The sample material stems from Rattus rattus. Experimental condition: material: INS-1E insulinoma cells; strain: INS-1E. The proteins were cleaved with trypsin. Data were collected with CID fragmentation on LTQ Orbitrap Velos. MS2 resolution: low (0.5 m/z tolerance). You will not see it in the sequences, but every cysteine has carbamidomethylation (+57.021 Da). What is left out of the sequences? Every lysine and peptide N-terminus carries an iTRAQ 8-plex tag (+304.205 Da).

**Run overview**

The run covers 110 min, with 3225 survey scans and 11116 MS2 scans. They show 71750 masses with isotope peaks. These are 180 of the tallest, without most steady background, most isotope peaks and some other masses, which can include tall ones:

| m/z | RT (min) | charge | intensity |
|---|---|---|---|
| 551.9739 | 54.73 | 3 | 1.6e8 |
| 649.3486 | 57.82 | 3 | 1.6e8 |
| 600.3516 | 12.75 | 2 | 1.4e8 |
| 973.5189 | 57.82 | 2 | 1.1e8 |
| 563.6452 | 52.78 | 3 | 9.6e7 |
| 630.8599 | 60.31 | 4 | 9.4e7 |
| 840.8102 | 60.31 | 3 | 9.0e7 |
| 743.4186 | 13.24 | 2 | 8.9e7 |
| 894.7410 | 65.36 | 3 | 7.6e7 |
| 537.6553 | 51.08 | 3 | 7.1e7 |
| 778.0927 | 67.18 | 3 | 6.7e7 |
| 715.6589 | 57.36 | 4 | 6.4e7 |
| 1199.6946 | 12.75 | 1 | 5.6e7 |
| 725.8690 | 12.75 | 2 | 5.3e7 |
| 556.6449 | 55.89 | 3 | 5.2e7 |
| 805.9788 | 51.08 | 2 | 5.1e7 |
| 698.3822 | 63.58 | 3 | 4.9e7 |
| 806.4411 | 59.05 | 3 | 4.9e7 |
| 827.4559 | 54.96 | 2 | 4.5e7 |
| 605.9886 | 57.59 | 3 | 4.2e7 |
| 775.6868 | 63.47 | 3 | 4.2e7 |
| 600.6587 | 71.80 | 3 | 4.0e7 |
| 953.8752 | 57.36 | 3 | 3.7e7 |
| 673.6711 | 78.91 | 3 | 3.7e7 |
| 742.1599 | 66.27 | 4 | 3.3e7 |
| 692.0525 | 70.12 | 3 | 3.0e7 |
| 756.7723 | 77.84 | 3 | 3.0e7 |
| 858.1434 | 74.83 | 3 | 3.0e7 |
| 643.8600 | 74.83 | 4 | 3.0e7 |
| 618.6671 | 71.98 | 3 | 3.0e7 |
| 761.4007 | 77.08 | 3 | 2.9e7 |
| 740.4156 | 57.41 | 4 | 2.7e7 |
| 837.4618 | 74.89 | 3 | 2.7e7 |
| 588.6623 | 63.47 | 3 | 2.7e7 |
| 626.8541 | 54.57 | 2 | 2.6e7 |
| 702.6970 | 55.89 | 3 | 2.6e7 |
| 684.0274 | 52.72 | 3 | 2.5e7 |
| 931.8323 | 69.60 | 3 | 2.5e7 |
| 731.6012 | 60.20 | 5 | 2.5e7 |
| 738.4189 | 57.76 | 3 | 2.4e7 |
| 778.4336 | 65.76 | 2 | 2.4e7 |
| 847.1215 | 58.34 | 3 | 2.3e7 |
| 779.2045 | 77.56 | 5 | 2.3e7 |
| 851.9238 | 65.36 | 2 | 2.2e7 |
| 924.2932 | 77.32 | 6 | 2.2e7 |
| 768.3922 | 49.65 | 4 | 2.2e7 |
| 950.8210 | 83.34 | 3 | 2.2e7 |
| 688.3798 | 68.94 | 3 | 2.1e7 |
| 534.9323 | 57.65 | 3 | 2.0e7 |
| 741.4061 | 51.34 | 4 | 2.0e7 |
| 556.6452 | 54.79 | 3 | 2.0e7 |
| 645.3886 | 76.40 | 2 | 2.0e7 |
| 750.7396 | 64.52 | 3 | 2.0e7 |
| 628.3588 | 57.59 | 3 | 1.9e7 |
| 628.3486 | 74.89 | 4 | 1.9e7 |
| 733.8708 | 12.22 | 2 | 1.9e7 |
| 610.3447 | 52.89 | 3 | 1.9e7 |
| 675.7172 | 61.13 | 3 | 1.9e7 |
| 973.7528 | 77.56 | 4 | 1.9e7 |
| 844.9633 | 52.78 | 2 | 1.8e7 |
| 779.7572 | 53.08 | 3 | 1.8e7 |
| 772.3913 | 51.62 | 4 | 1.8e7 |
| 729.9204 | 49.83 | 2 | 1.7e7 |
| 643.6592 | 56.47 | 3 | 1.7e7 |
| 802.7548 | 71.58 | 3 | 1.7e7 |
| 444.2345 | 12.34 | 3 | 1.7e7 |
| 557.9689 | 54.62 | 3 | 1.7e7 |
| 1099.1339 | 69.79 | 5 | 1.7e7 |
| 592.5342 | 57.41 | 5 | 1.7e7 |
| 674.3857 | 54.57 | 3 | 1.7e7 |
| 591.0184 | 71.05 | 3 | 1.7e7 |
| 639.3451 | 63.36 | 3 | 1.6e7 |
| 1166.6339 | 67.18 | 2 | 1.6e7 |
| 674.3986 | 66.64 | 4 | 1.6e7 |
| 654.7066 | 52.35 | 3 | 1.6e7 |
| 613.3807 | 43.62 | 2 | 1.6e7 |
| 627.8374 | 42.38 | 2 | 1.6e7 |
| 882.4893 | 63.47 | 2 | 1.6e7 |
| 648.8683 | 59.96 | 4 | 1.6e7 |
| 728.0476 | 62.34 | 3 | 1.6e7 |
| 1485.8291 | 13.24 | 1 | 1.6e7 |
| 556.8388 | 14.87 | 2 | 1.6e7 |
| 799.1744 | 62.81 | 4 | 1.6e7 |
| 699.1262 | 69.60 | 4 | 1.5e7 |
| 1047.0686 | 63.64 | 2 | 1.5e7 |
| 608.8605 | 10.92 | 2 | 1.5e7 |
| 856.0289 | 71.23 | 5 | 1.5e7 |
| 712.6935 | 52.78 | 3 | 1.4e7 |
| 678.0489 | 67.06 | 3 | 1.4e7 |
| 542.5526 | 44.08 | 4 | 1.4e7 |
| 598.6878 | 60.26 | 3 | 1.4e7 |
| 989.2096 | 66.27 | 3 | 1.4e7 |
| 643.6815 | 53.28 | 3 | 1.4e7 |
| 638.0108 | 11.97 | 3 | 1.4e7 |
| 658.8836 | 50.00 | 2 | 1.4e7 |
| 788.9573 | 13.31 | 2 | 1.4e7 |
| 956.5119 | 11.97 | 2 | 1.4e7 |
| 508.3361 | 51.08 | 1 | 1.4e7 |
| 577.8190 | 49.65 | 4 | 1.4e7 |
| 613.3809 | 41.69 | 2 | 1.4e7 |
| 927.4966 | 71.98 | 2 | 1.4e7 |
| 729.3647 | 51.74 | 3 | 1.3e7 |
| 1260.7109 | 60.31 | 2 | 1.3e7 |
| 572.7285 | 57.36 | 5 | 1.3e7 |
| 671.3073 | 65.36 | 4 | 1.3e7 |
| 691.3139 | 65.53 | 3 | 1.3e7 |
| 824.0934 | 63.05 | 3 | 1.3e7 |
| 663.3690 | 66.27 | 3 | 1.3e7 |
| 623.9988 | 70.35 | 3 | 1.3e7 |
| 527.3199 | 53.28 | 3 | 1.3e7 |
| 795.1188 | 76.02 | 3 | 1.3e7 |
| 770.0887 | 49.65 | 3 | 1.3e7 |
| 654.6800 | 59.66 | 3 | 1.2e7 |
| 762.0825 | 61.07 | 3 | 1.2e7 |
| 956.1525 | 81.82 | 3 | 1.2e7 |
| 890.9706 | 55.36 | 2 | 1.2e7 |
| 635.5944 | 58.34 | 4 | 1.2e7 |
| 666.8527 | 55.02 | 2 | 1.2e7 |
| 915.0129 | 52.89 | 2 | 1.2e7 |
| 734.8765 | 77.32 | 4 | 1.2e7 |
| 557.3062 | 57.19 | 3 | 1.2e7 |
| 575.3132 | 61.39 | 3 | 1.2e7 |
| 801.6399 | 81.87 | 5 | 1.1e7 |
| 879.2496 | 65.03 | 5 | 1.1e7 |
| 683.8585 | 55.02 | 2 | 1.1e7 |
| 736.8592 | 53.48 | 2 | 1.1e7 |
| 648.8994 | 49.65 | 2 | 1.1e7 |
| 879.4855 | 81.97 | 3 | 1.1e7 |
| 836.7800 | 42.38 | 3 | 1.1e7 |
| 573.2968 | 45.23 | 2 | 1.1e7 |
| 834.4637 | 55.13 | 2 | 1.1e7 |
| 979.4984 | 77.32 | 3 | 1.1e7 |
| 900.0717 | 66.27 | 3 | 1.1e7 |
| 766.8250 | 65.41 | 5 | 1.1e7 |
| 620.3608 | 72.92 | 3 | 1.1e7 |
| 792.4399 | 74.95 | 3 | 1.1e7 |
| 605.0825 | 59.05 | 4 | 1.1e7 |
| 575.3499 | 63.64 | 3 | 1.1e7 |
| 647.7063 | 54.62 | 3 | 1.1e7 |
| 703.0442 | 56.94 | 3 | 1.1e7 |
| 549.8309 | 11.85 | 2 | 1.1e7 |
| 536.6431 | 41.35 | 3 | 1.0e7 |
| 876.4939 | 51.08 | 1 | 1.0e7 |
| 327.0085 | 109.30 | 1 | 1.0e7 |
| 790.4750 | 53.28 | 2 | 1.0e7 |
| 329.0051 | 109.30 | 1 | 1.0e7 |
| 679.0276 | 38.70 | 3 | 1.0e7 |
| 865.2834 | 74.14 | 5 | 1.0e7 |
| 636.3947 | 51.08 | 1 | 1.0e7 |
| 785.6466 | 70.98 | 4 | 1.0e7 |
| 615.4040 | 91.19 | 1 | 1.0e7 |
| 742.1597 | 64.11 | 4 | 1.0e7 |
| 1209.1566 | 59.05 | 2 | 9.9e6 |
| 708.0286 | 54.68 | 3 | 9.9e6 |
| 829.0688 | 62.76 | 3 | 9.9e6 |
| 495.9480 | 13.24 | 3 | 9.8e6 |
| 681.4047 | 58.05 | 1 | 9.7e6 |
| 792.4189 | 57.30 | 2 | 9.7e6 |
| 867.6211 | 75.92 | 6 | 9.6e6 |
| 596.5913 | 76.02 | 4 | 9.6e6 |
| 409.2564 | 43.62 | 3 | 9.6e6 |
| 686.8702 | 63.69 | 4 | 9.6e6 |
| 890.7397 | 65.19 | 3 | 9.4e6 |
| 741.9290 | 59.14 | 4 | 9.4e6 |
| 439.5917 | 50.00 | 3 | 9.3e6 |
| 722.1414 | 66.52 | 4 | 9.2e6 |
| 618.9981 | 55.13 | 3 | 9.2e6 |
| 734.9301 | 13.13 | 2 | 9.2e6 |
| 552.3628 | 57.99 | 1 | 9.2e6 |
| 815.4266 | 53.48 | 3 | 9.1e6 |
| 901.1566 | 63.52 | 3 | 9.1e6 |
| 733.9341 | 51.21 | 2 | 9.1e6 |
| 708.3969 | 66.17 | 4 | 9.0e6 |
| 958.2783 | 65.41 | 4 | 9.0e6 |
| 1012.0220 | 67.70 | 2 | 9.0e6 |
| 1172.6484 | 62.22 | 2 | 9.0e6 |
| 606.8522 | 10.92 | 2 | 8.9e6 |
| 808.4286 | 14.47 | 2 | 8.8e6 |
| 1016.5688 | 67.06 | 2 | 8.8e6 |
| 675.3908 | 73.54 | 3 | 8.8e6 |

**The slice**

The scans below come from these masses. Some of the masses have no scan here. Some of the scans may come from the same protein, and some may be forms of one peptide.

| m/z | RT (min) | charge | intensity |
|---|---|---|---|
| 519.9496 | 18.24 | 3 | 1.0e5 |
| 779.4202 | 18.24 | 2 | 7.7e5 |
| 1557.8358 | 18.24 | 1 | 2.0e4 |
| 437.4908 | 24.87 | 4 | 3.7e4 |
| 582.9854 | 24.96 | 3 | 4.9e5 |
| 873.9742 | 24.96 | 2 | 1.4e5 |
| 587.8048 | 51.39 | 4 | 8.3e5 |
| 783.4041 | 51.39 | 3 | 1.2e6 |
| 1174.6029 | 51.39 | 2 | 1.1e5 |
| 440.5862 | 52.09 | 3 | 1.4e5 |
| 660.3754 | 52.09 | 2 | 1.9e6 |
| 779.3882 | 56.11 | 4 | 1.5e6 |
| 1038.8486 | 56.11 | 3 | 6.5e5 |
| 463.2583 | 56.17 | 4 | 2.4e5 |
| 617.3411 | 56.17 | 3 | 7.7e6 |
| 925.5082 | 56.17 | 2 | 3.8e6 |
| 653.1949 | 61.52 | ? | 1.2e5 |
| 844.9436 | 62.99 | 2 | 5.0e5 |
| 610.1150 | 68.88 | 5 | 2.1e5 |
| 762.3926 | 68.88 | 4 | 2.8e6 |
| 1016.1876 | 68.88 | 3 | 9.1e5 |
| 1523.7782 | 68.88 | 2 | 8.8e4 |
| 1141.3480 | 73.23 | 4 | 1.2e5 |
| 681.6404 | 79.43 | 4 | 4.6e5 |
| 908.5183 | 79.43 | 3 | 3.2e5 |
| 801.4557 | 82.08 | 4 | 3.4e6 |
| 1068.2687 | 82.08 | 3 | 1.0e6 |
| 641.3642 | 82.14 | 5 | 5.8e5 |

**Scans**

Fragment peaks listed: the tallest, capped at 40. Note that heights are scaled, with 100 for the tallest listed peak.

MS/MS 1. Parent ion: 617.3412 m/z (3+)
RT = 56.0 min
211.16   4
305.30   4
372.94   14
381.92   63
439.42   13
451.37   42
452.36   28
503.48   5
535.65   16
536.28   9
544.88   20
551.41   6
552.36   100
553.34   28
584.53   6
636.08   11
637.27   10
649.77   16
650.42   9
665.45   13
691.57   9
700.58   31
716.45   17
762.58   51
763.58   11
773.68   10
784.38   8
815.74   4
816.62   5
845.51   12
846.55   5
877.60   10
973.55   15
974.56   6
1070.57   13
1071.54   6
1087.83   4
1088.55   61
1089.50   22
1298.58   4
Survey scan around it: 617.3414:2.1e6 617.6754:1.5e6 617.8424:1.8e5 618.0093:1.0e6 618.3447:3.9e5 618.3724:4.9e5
Annotation:
| m/z | ion |
|---|---|
| 451.37 | y1 |
| 552.36 | y2 |
| 665.45 | y3 |
| 762.58 | y4 |
| 381.92 | y4²⁺ |
| 877.60 | y5 |
| 439.42 | y5²⁺ |
| 503.48 | y6²⁺ |
| 716.45 | b3 |
| 845.51 | b4 |
| 973.55 | b5 |
| 1088.55 | b6 |
| 544.88 | b6²⁺ |
| 1298.58 | b8 |
| 700.58 | b9²⁺ |
| 1070.57 | b6-H2O |
| 584.53 | b7-H2O²⁺ |
| 649.77 | b8²⁺ or y8²⁺ |
| 691.57 | b9-H2O²⁺ or y9-NH3²⁺ |
| 763.58 | y4 M+1 |
| 846.55 | b4 M+1 |
| 974.56 | b5 M+1 |
| 1089.50 | b6 M+1 |
Call: FTYEQDPITK
How sure: secure
Source protein: Signal transducer and activator of transcription 1 (Stat1, A0A0G2JX93, Rattus norvegicus)

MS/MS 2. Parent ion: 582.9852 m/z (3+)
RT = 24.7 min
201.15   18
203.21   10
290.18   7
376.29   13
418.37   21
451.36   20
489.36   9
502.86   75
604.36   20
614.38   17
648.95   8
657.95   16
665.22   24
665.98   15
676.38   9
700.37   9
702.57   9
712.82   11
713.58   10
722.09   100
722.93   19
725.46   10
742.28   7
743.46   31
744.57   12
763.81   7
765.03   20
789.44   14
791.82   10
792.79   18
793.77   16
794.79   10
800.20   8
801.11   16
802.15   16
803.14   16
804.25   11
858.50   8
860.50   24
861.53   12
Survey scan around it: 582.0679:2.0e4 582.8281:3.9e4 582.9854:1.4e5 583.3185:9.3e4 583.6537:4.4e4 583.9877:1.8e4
Annotation:
| m/z | ion |
|---|---|
| 451.36 | y1 |
| 614.38 | y2 |
| 743.46 | y3 |
| 858.50 | y4 |
| 665.22 | y8²⁺ |
| 418.37 | b1 |
| 489.36 | b2 |
| 604.36 | b3 |
| 502.86 | b6²⁺ |
| 648.95 | b8²⁺ |
| 725.46 | y3-H2O |
| 744.57 | y3 M+1 |
Call: IADREDEYK
How sure: secure
Source protein: Splicing factor 3B subunit 1 (Sf3b1, G3V7T6, Rattus norvegicus)

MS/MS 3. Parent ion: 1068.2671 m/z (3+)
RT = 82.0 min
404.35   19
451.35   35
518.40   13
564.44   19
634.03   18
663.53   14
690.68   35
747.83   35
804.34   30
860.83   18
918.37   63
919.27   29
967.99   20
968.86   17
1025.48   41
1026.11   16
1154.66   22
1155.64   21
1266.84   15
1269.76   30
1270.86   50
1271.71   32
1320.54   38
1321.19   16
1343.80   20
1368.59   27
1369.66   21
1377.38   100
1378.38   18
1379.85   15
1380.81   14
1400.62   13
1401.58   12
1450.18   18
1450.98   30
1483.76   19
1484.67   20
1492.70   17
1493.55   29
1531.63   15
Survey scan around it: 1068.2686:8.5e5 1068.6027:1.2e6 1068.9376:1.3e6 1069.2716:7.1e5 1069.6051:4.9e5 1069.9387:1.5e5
Annotation:
| m/z | ion |
|---|---|
| 451.35 | y1 |
| 564.44 | y2 |
| 663.53 | y3 |
| 1154.66 | y7 |
| 1269.76 | y8 |
| 1368.59 | y9 |
| 1483.76 | y10 |
| 1400.62 | y23²⁺ |
| 404.35 | b1 |
| 518.40 | b2 |
| 1266.84 | b9 |
| 634.03 | b9²⁺ |
| 1379.85 | b10 |
| 690.68 | b10²⁺ |
| 747.83 | b12²⁺ |
| 804.34 | b13²⁺ |
| 860.83 | b14²⁺ |
| 918.37 | b15²⁺ |
| 967.99 | b16²⁺ |
| 1025.48 | b17²⁺ |
| 1270.86 | b21²⁺ |
| 1320.54 | b22²⁺ |
| 1369.66 | y9 M+1 |
| 1380.81 | b10 M+1 |
| 1484.67 | y10 M+1 |
Call: VNPSRLPVVIGGLLDVDCSEDVIK
How sure: secure
Source protein: Clathrin heavy chain 1 (Cltc, P11442, Rattus norvegicus)

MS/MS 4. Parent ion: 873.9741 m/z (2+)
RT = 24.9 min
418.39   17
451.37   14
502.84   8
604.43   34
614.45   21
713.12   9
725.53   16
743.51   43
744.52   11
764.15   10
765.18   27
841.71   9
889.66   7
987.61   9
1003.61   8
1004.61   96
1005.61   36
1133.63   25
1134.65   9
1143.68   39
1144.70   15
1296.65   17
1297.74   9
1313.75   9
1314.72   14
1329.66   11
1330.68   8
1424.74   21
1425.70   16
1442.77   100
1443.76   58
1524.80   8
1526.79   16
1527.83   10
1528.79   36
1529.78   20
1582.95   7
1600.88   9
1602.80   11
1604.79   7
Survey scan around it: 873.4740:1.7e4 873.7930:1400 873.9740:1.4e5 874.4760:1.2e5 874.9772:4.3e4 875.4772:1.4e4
Same neutral mass as scan 2, at another charge and at about the same time. Recurring here: that scan's b1, b3, b6²⁺, y1, y2 and y3.
Annotation:
| m/z | ion |
|---|---|
| 451.37 | y1 |
| 614.45 | y2 |
| 743.51 | y3 |
| 1143.68 | y6 |
| 1329.66 | y8 |
| 418.39 | b1 |
| 604.43 | b3 |
| 889.66 | b5 |
| 1004.61 | b6 |
| 502.84 | b6²⁺ |
| 1133.63 | b7 |
| 1296.65 | b8 |
| 725.53 | y3-H2O |
| 987.61 | y5 or b6-NH3 |
| 744.52 | y3 M+1 |
| 1005.61 | b6 M+1 |
| 1134.65 | b7 M+1 |
| 1144.70 | y6 M+1 |
| 1297.74 | b8 M+1 |
| 1330.68 | y8 M+1 |
Call: IADREDEYK
How sure: secure
Source protein: Splicing factor 3B subunit 1 (Sf3b1, G3V7T6, Rattus norvegicus)

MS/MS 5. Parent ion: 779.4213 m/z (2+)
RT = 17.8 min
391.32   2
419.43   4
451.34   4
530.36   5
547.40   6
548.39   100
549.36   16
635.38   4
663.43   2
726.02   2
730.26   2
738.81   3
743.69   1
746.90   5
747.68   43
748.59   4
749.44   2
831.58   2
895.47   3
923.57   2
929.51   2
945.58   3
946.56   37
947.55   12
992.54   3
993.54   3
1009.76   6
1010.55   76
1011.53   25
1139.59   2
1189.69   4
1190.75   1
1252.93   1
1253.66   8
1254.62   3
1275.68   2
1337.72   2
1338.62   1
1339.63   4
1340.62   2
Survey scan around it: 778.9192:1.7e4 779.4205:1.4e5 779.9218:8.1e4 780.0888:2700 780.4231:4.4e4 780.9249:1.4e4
Annotation:
| m/z | ion |
|---|---|
| 451.34 | y1 |
| 548.39 | y2 |
| 663.43 | y3 |
| 419.43 | b1 |
| 635.38 | b3 |
| 895.47 | b5 |
| 1010.55 | b6 |
| 530.36 | y2-H2O |
| 992.54 | b6-H2O |
| 391.32 | a1 |
| 549.36 | y2 M+1 |
| 1011.53 | b6 M+1 |
Call: NSELM[+15.9949]DPK
How sure: secure
Source protein: Golgi apparatus protein 1 (Glg1, Q62638, Rattus norvegicus)

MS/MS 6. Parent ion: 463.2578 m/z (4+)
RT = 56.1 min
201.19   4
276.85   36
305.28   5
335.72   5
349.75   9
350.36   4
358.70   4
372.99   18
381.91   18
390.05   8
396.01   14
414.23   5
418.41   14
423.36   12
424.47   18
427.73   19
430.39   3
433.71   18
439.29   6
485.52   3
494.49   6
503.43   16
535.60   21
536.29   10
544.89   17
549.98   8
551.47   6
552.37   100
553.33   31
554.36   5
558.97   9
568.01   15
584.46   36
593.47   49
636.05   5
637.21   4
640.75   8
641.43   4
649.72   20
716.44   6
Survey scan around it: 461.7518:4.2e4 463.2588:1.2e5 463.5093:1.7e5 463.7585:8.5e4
Same neutral mass as scan 1, in a different charge state and at about the same time. Shared peaks include scan 1's b3, b6²⁺, y2, y4²⁺, y5²⁺ and y6²⁺.
Annotation:
| m/z | ion |
|---|---|
| 552.37 | y2 |
| 276.85 | y2²⁺ |
| 381.91 | y4²⁺ |
| 439.29 | y5²⁺ |
| 503.43 | y6²⁺ |
| 568.01 | y7²⁺ |
| 716.44 | b3 |
| 544.89 | b6²⁺ |
| 593.47 | b7²⁺ |
| 430.39 | y5-H2O²⁺ |
| 558.97 | y7-H2O²⁺ |
| 584.46 | b7-H2O²⁺ |
| 649.72 | y8²⁺ or b8²⁺ |
Call: FTYEQDPITK
How sure: secure
Source protein: Signal transducer and activator of transcription 1 (Stat1, A0A0G2JX93, Rattus norvegicus)

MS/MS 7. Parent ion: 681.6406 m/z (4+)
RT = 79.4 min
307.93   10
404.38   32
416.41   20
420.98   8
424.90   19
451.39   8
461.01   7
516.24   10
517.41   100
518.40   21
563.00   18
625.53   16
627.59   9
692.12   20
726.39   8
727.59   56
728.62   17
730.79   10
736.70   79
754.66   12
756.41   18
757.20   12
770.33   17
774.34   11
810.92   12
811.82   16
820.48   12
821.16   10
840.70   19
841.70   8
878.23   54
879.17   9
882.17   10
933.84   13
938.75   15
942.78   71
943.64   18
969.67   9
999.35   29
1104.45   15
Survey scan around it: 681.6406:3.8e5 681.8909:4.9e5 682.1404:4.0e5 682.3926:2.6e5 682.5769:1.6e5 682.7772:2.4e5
Annotation:
| m/z | ion |
|---|---|
| 416.41 | y3 |
| 424.90 | y4²⁺ |
| 563.00 | y6²⁺ |
| 627.59 | y7²⁺ |
| 692.12 | y8²⁺ |
| 756.41 | y9²⁺ |
| 820.48 | y10²⁺ |
| 878.23 | y11²⁺ |
| 942.78 | y12²⁺ |
| 999.35 | y13²⁺ |
| 1104.45 | y15²⁺ |
| 774.34 | y16³⁺ |
| 404.38 | b1 |
| 517.41 | b2 |
| 307.93 | b3²⁺ |
| 727.59 | b4 |
| 840.70 | b5 |
| 420.98 | b5²⁺ |
| 969.67 | b6 |
| 882.17 | b12²⁺ |
| 938.75 | b13²⁺ |
| 518.40 | b2 M+1 |
| 728.62 | b4 M+1 |
| 841.70 | b5 M+1 |
Call: VLPLLEDQEEEYLKLQR
How sure: secure
Source protein: Non-SMC condensin II complex, subunit G2 (Ncapg2, A0ABK0LVF6, Rattus norvegicus)

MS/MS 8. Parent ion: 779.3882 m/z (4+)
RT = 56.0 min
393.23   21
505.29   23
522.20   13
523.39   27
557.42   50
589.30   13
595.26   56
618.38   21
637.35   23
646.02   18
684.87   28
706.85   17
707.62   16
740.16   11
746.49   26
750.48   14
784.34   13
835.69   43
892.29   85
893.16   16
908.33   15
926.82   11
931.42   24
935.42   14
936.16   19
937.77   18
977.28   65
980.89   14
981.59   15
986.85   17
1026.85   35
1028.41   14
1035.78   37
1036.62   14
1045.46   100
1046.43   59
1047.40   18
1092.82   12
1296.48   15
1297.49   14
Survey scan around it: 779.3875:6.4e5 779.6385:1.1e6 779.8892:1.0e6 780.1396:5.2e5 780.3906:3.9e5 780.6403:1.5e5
Annotation:
| m/z | ion |
|---|---|
| 393.23 | y3 |
| 522.20 | y4 |
| 637.35 | y5 |
| 931.42 | y7 |
| 1045.46 | y8 |
| 523.39 | y8²⁺ |
| 618.38 | b3 |
| 746.49 | b4 |
| 835.69 | b9²⁺ |
| 892.29 | b10²⁺ |
| 935.42 | b11²⁺ |
| 1035.78 | b13²⁺ |
| 1092.82 | b14²⁺ |
| 1028.41 | y8-NH3 |
| 977.28 | b12-H2O²⁺ |
| 1026.85 | b13-H2O²⁺ |
| 505.29 | b2 or y4-NH3 |
| 1046.43 | y8 M+1 |
Call: AEIQSM[+15.9949]KQELSTVNMM[+31.9898]DEFAR
How sure: uncertain
Runners-up: AEIQSM[+15.9949]KQELSTVNM[+31.9898]MDEFAR - outside chance
Source protein: Guided entry of tail-anchored proteins factor 1 (Get1, Q6P6S5, Rattus norvegicus)

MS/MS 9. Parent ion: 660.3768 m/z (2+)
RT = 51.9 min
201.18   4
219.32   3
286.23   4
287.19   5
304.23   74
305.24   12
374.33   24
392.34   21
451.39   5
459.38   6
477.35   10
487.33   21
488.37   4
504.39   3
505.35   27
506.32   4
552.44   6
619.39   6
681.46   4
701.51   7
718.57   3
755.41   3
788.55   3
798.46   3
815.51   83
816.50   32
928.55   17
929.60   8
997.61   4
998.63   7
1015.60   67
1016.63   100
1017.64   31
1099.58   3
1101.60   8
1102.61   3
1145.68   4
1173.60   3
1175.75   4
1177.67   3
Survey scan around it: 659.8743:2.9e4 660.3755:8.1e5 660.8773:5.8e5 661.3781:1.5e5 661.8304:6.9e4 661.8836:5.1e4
Annotation:
| m/z | ion |
|---|---|
| 304.23 | y2 |
| 619.39 | y5 |
| 718.57 | y6 |
| 815.51 | y7 |
| 928.55 | y8 |
| 392.34 | b1 |
| 505.35 | b2 |
| 701.51 | b4 |
| 788.55 | b5 |
| 1016.63 | b7 |
| 1145.68 | b8 |
| 286.23 | y2-H2O |
| 287.19 | y2-NH3 |
| 798.46 | y7-NH3 |
| 487.33 | b2-H2O |
| 998.63 | b7-H2O |
| 477.35 | a2 |
| 506.32 | b2 M+1 |
| 816.50 | y7 M+1 |
| 929.60 | y8 M+1 |
| 1017.64 | b7 M+1 |
Call: SIPVSLDER
How sure: secure
Source protein: DmX-like protein 1 (Dmxl1, A0A8I5ZU67, Rattus norvegicus)

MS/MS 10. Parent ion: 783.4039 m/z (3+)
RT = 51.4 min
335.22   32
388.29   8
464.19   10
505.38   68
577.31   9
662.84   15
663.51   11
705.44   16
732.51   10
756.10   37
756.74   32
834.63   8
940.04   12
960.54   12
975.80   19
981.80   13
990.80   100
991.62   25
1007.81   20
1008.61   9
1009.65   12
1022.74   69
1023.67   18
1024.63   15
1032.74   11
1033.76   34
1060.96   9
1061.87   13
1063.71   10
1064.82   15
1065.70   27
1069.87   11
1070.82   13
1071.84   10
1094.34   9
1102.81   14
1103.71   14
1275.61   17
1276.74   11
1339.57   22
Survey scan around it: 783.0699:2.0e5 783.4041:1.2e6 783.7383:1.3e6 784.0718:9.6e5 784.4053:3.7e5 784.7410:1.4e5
Annotation:
| m/z | ion |
|---|---|
| 335.22 | y2 |
| 464.19 | y3 |
| 577.31 | y4 |
| 1009.65 | y5 |
| 505.38 | y5²⁺ |
| 662.84 | y8²⁺ |
| 1339.57 | b9 |
| 1007.81 | b12²⁺ |
Call: TM[+15.9949]ENVESLDKLECR
How sure: probable
Source protein: Paired amphipathic helix protein Sin3a (Sin3a, D3ZBP2, Rattus norvegicus)

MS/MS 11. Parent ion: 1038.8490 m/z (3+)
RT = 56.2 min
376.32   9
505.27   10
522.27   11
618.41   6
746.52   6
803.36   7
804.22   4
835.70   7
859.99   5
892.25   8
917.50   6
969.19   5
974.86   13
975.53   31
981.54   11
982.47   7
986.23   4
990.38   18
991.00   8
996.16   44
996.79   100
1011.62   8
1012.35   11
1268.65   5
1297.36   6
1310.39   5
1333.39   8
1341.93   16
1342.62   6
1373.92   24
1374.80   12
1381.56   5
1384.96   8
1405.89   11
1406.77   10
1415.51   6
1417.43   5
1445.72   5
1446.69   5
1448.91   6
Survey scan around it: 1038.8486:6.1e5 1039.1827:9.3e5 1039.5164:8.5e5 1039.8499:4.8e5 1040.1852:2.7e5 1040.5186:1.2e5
Annotation:
| m/z | ion |
|---|---|
| 522.27 | y4 |
| 1445.72 | y12 |
| 376.32 | b1 |
| 505.27 | b2 |
| 618.41 | b3 |
| 746.52 | b4 |
| 835.70 | b9²⁺ |
| 892.25 | b10²⁺ |
| 986.23 | b12²⁺ |
| 1384.96 | a7 |
| 1446.69 | y12 M+1 |
Call: AEIQSM[+15.9949]KQELSTVNM[+31.9898]MDEFAR
How sure: outside chance
Runners-up: AEIQSM[+15.9949]KQELSTVNMM[+31.9898]DEFAR - outside chance
Source protein: Guided entry of tail-anchored proteins factor 1 (Get1, Q6P6S5, Rattus norvegicus), if the peptide is right

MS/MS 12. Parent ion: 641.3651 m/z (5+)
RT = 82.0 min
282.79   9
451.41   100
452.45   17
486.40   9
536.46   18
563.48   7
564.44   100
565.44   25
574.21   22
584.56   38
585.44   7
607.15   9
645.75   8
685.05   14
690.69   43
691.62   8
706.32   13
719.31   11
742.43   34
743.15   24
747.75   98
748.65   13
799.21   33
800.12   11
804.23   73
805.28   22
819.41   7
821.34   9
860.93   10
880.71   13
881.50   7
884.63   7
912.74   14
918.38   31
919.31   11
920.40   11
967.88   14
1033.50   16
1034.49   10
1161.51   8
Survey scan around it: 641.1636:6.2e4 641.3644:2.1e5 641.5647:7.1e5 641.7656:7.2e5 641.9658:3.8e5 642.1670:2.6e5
Same neutral mass as scan 3, at another charge and at about the same time. Recurring here: that scan's b10²⁺, b12²⁺, b13²⁺, b14²⁺, b15²⁺, b16²⁺, y1 and y2.
Annotation:
| m/z | ion |
|---|---|
| 451.41 | y1 |
| 564.44 | y2 |
| 282.79 | y2²⁺ |
| 685.05 | y9²⁺ |
| 742.43 | y10²⁺ |
| 799.21 | y11²⁺ |
| 912.74 | y14²⁺ |
| 486.40 | b6²⁺ |
| 584.56 | b8²⁺ |
| 690.69 | b10²⁺ |
| 719.31 | b11²⁺ |
| 747.75 | b12²⁺ |
| 804.23 | b13²⁺ |
| 860.93 | b14²⁺ |
| 918.38 | b15²⁺ |
| 967.88 | b16²⁺ |
| 452.45 | y1 M+1 |
| 565.44 | y2 M+1 |
Call: VNPSRLPVVIGGLLDVDCSEDVIK
How sure: probable
Source protein: Clathrin heavy chain 1 (Cltc, P11442, Rattus norvegicus)

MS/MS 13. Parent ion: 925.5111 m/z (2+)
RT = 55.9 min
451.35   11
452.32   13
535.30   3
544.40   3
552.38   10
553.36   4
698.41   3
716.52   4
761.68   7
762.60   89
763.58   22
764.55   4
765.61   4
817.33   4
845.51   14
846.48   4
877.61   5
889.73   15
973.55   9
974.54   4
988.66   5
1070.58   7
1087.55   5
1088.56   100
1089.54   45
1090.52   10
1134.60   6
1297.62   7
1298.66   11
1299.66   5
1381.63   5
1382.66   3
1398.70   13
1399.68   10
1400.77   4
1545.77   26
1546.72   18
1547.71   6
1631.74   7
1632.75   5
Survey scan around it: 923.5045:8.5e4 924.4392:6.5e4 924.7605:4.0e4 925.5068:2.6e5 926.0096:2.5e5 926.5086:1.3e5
The same neutral mass as scan 1, in a different charge state and at about the same time. Shared peaks include scan 1's b4, b5, b6, b8, y1, y2, y4 and y5.
Annotation:
| m/z | ion |
|---|---|
| 451.35 | y1 |
| 552.38 | y2 |
| 762.60 | y4 |
| 877.61 | y5 |
| 1134.60 | y7 |
| 1297.62 | y8 |
| 1398.70 | y9 |
| 452.32 | b1 |
| 553.36 | b2 |
| 716.52 | b3 |
| 845.51 | b4 |
| 973.55 | b5 |
| 1088.56 | b6 |
| 1298.66 | b8 |
| 988.66 | y6-NH3 |
| 698.41 | b3-H2O |
| 1070.58 | b6-H2O |
| 817.33 | a4 |
| 763.58 | y4 M+1 |
| 846.48 | b4 M+1 |
| 974.54 | b5 M+1 |
| 1089.54 | b6 M+1 |
| 1299.66 | b8 M+1 |
Call: FTYEQDPITK
How sure: secure
Source protein: Signal transducer and activator of transcription 1 (Stat1, A0A0G2JX93, Rattus norvegicus)

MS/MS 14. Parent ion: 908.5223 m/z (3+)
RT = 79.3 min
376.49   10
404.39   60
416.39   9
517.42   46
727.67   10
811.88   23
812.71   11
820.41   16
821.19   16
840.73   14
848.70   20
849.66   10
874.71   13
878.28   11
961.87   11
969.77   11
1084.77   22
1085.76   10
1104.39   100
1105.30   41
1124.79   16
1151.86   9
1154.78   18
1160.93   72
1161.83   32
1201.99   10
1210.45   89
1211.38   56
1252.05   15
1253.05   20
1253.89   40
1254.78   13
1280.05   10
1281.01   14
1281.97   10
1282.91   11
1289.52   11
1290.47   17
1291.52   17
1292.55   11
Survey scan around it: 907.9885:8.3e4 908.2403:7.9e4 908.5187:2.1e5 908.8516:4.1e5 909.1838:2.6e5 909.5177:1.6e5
Same neutral mass as scan 7, at another charge and at about the same time. The peaks in common include that scan's b2, b4, b5, b6, y3, y10²⁺, y11²⁺ and y15²⁺.
Annotation:
| m/z | ion |
|---|---|
| 416.39 | y3 |
| 848.70 | y4 |
| 961.87 | y5 |
| 1124.79 | y6 |
| 1253.89 | y7 |
| 820.41 | y10²⁺ |
| 878.28 | y11²⁺ |
| 1104.39 | y15²⁺ |
| 1160.93 | y16²⁺ |
| 404.39 | b1 |
| 517.42 | b2 |
| 727.67 | b4 |
| 840.73 | b5 |
| 969.77 | b6 |
| 1084.77 | b7 |
| 1154.78 | b14²⁺ |
| 1151.86 | y16-H2O²⁺ |
| 376.49 | a1 |
| 849.66 | y4 M+1 |
| 1085.76 | b7 M+1 |
| 1254.78 | y7 M+1 |
Call: VLPLLEDQEEEYLKLQR
How sure: secure
Source protein: Non-SMC condensin II complex, subunit G2 (Ncapg2, A0ABK0LVF6, Rattus norvegicus)

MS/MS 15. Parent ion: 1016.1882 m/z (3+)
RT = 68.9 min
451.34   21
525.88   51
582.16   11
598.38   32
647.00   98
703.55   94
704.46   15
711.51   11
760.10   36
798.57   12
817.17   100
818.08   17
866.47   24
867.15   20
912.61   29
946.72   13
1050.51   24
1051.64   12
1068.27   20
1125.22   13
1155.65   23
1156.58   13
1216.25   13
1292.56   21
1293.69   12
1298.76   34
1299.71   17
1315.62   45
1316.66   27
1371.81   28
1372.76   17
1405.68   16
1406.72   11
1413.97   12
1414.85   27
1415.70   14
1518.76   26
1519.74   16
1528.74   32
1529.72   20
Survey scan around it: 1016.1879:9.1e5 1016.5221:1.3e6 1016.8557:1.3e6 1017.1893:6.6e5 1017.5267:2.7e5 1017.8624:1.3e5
Annotation:
| m/z | ion |
|---|---|
| 451.34 | y1 |
| 598.38 | y2 |
| 711.51 | y3 |
| 798.57 | y4 |
| 912.61 | y5 |
| 1155.65 | y7 |
| 1315.62 | y8 |
| 1414.85 | y9 |
| 1528.74 | y10 |
| 1050.51 | b6 |
| 525.88 | b6²⁺ |
| 582.16 | b7²⁺ |
| 1292.56 | b8 |
| 647.00 | b8²⁺ |
| 1405.68 | b9 |
| 703.55 | b9²⁺ |
| 1518.76 | b10 |
| 760.10 | b10²⁺ |
| 817.17 | b11²⁺ |
| 866.47 | b12²⁺ |
| 946.72 | b13²⁺ |
| 1068.27 | b15²⁺ |
| 1125.22 | b16²⁺ |
| 1298.76 | b19²⁺ |
| 1216.25 | b18-H2O²⁺ |
| 1051.64 | b6 M+1 |
| 1156.58 | y7 M+1 |
| 1293.69 | b8 M+1 |
| 1316.66 | y8 M+1 |
| 1406.72 | b9 M+1 |
| 1415.70 | y9 M+1 |
| 1519.74 | b10 M+1 |
| 1529.72 | y10 M+1 |
Call: ERGQCDLELINVCNENSLFK
How sure: secure
Source protein: Clathrin heavy chain 1 (Cltc, P11442, Rattus norvegicus)

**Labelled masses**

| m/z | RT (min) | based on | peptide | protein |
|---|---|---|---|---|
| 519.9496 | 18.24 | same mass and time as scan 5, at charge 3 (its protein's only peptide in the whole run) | NSELM[+15.9949]DPK | Glg1 (rests on one peptide) |
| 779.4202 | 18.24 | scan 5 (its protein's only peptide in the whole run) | NSELM[+15.9949]DPK | Glg1 (rests on one peptide) |
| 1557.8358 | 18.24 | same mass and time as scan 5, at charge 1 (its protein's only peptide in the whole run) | NSELM[+15.9949]DPK | Glg1 (rests on one peptide) |
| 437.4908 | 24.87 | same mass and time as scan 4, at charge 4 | IADREDEYK | Sf3b1 |
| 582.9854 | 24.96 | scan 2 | IADREDEYK | Sf3b1 |
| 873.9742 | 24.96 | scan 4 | IADREDEYK | Sf3b1 |
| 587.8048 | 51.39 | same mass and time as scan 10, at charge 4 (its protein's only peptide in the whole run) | TM[+15.9949]ENVESLDKLECR | Sin3a (rests on one peptide) |
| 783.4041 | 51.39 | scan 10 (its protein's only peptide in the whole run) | TM[+15.9949]ENVESLDKLECR | Sin3a (rests on one peptide) |
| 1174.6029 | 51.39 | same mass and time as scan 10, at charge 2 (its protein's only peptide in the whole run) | TM[+15.9949]ENVESLDKLECR | Sin3a (rests on one peptide) |
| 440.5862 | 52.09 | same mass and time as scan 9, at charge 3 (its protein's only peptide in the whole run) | SIPVSLDER | Dmxl1 (rests on one peptide) |
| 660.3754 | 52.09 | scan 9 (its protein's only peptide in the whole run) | SIPVSLDER | Dmxl1 (rests on one peptide) |
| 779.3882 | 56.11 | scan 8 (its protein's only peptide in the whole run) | AEIQSM[+15.9949]KQELSTVNMM[+31.9898]DEFAR (site uncertain) | Get1 (rests on one peptide) |
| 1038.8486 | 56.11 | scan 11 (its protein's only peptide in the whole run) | AEIQSM[+15.9949]KQELSTVNM[+31.9898]MDEFAR (only a guess) | Get1, if the peptide is right (rests on one peptide) |
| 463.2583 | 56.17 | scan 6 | FTYEQDPITK | Stat1 |
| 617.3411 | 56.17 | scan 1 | FTYEQDPITK | Stat1 |
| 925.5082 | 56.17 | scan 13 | FTYEQDPITK | Stat1 |
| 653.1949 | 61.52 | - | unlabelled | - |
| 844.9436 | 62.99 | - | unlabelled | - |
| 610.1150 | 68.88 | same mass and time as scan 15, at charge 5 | ERGQCDLELINVCNENSLFK | Cltc |
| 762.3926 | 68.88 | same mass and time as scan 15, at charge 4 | ERGQCDLELINVCNENSLFK | Cltc |
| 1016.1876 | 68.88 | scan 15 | ERGQCDLELINVCNENSLFK | Cltc |
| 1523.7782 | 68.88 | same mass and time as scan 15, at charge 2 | ERGQCDLELINVCNENSLFK | Cltc |
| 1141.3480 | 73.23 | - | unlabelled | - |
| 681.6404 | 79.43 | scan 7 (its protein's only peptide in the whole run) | VLPLLEDQEEEYLKLQR | Ncapg2 (rests on one peptide) |
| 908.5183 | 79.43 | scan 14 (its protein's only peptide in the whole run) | VLPLLEDQEEEYLKLQR | Ncapg2 (rests on one peptide) |
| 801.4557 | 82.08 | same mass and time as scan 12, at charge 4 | VNPSRLPVVIGGLLDVDCSEDVIK | Cltc |
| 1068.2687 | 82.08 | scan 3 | VNPSRLPVVIGGLLDVDCSEDVIK | Cltc |
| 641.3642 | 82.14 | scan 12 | VNPSRLPVVIGGLLDVDCSEDVIK | Cltc |

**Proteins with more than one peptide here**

- Scans 3, 12 and 15: 2 peptides of Clathrin heavy chain 1 (Cltc, P11442, Rattus norvegicus). These scans cover residues 807-830 and 922-941 of its 1675 residues.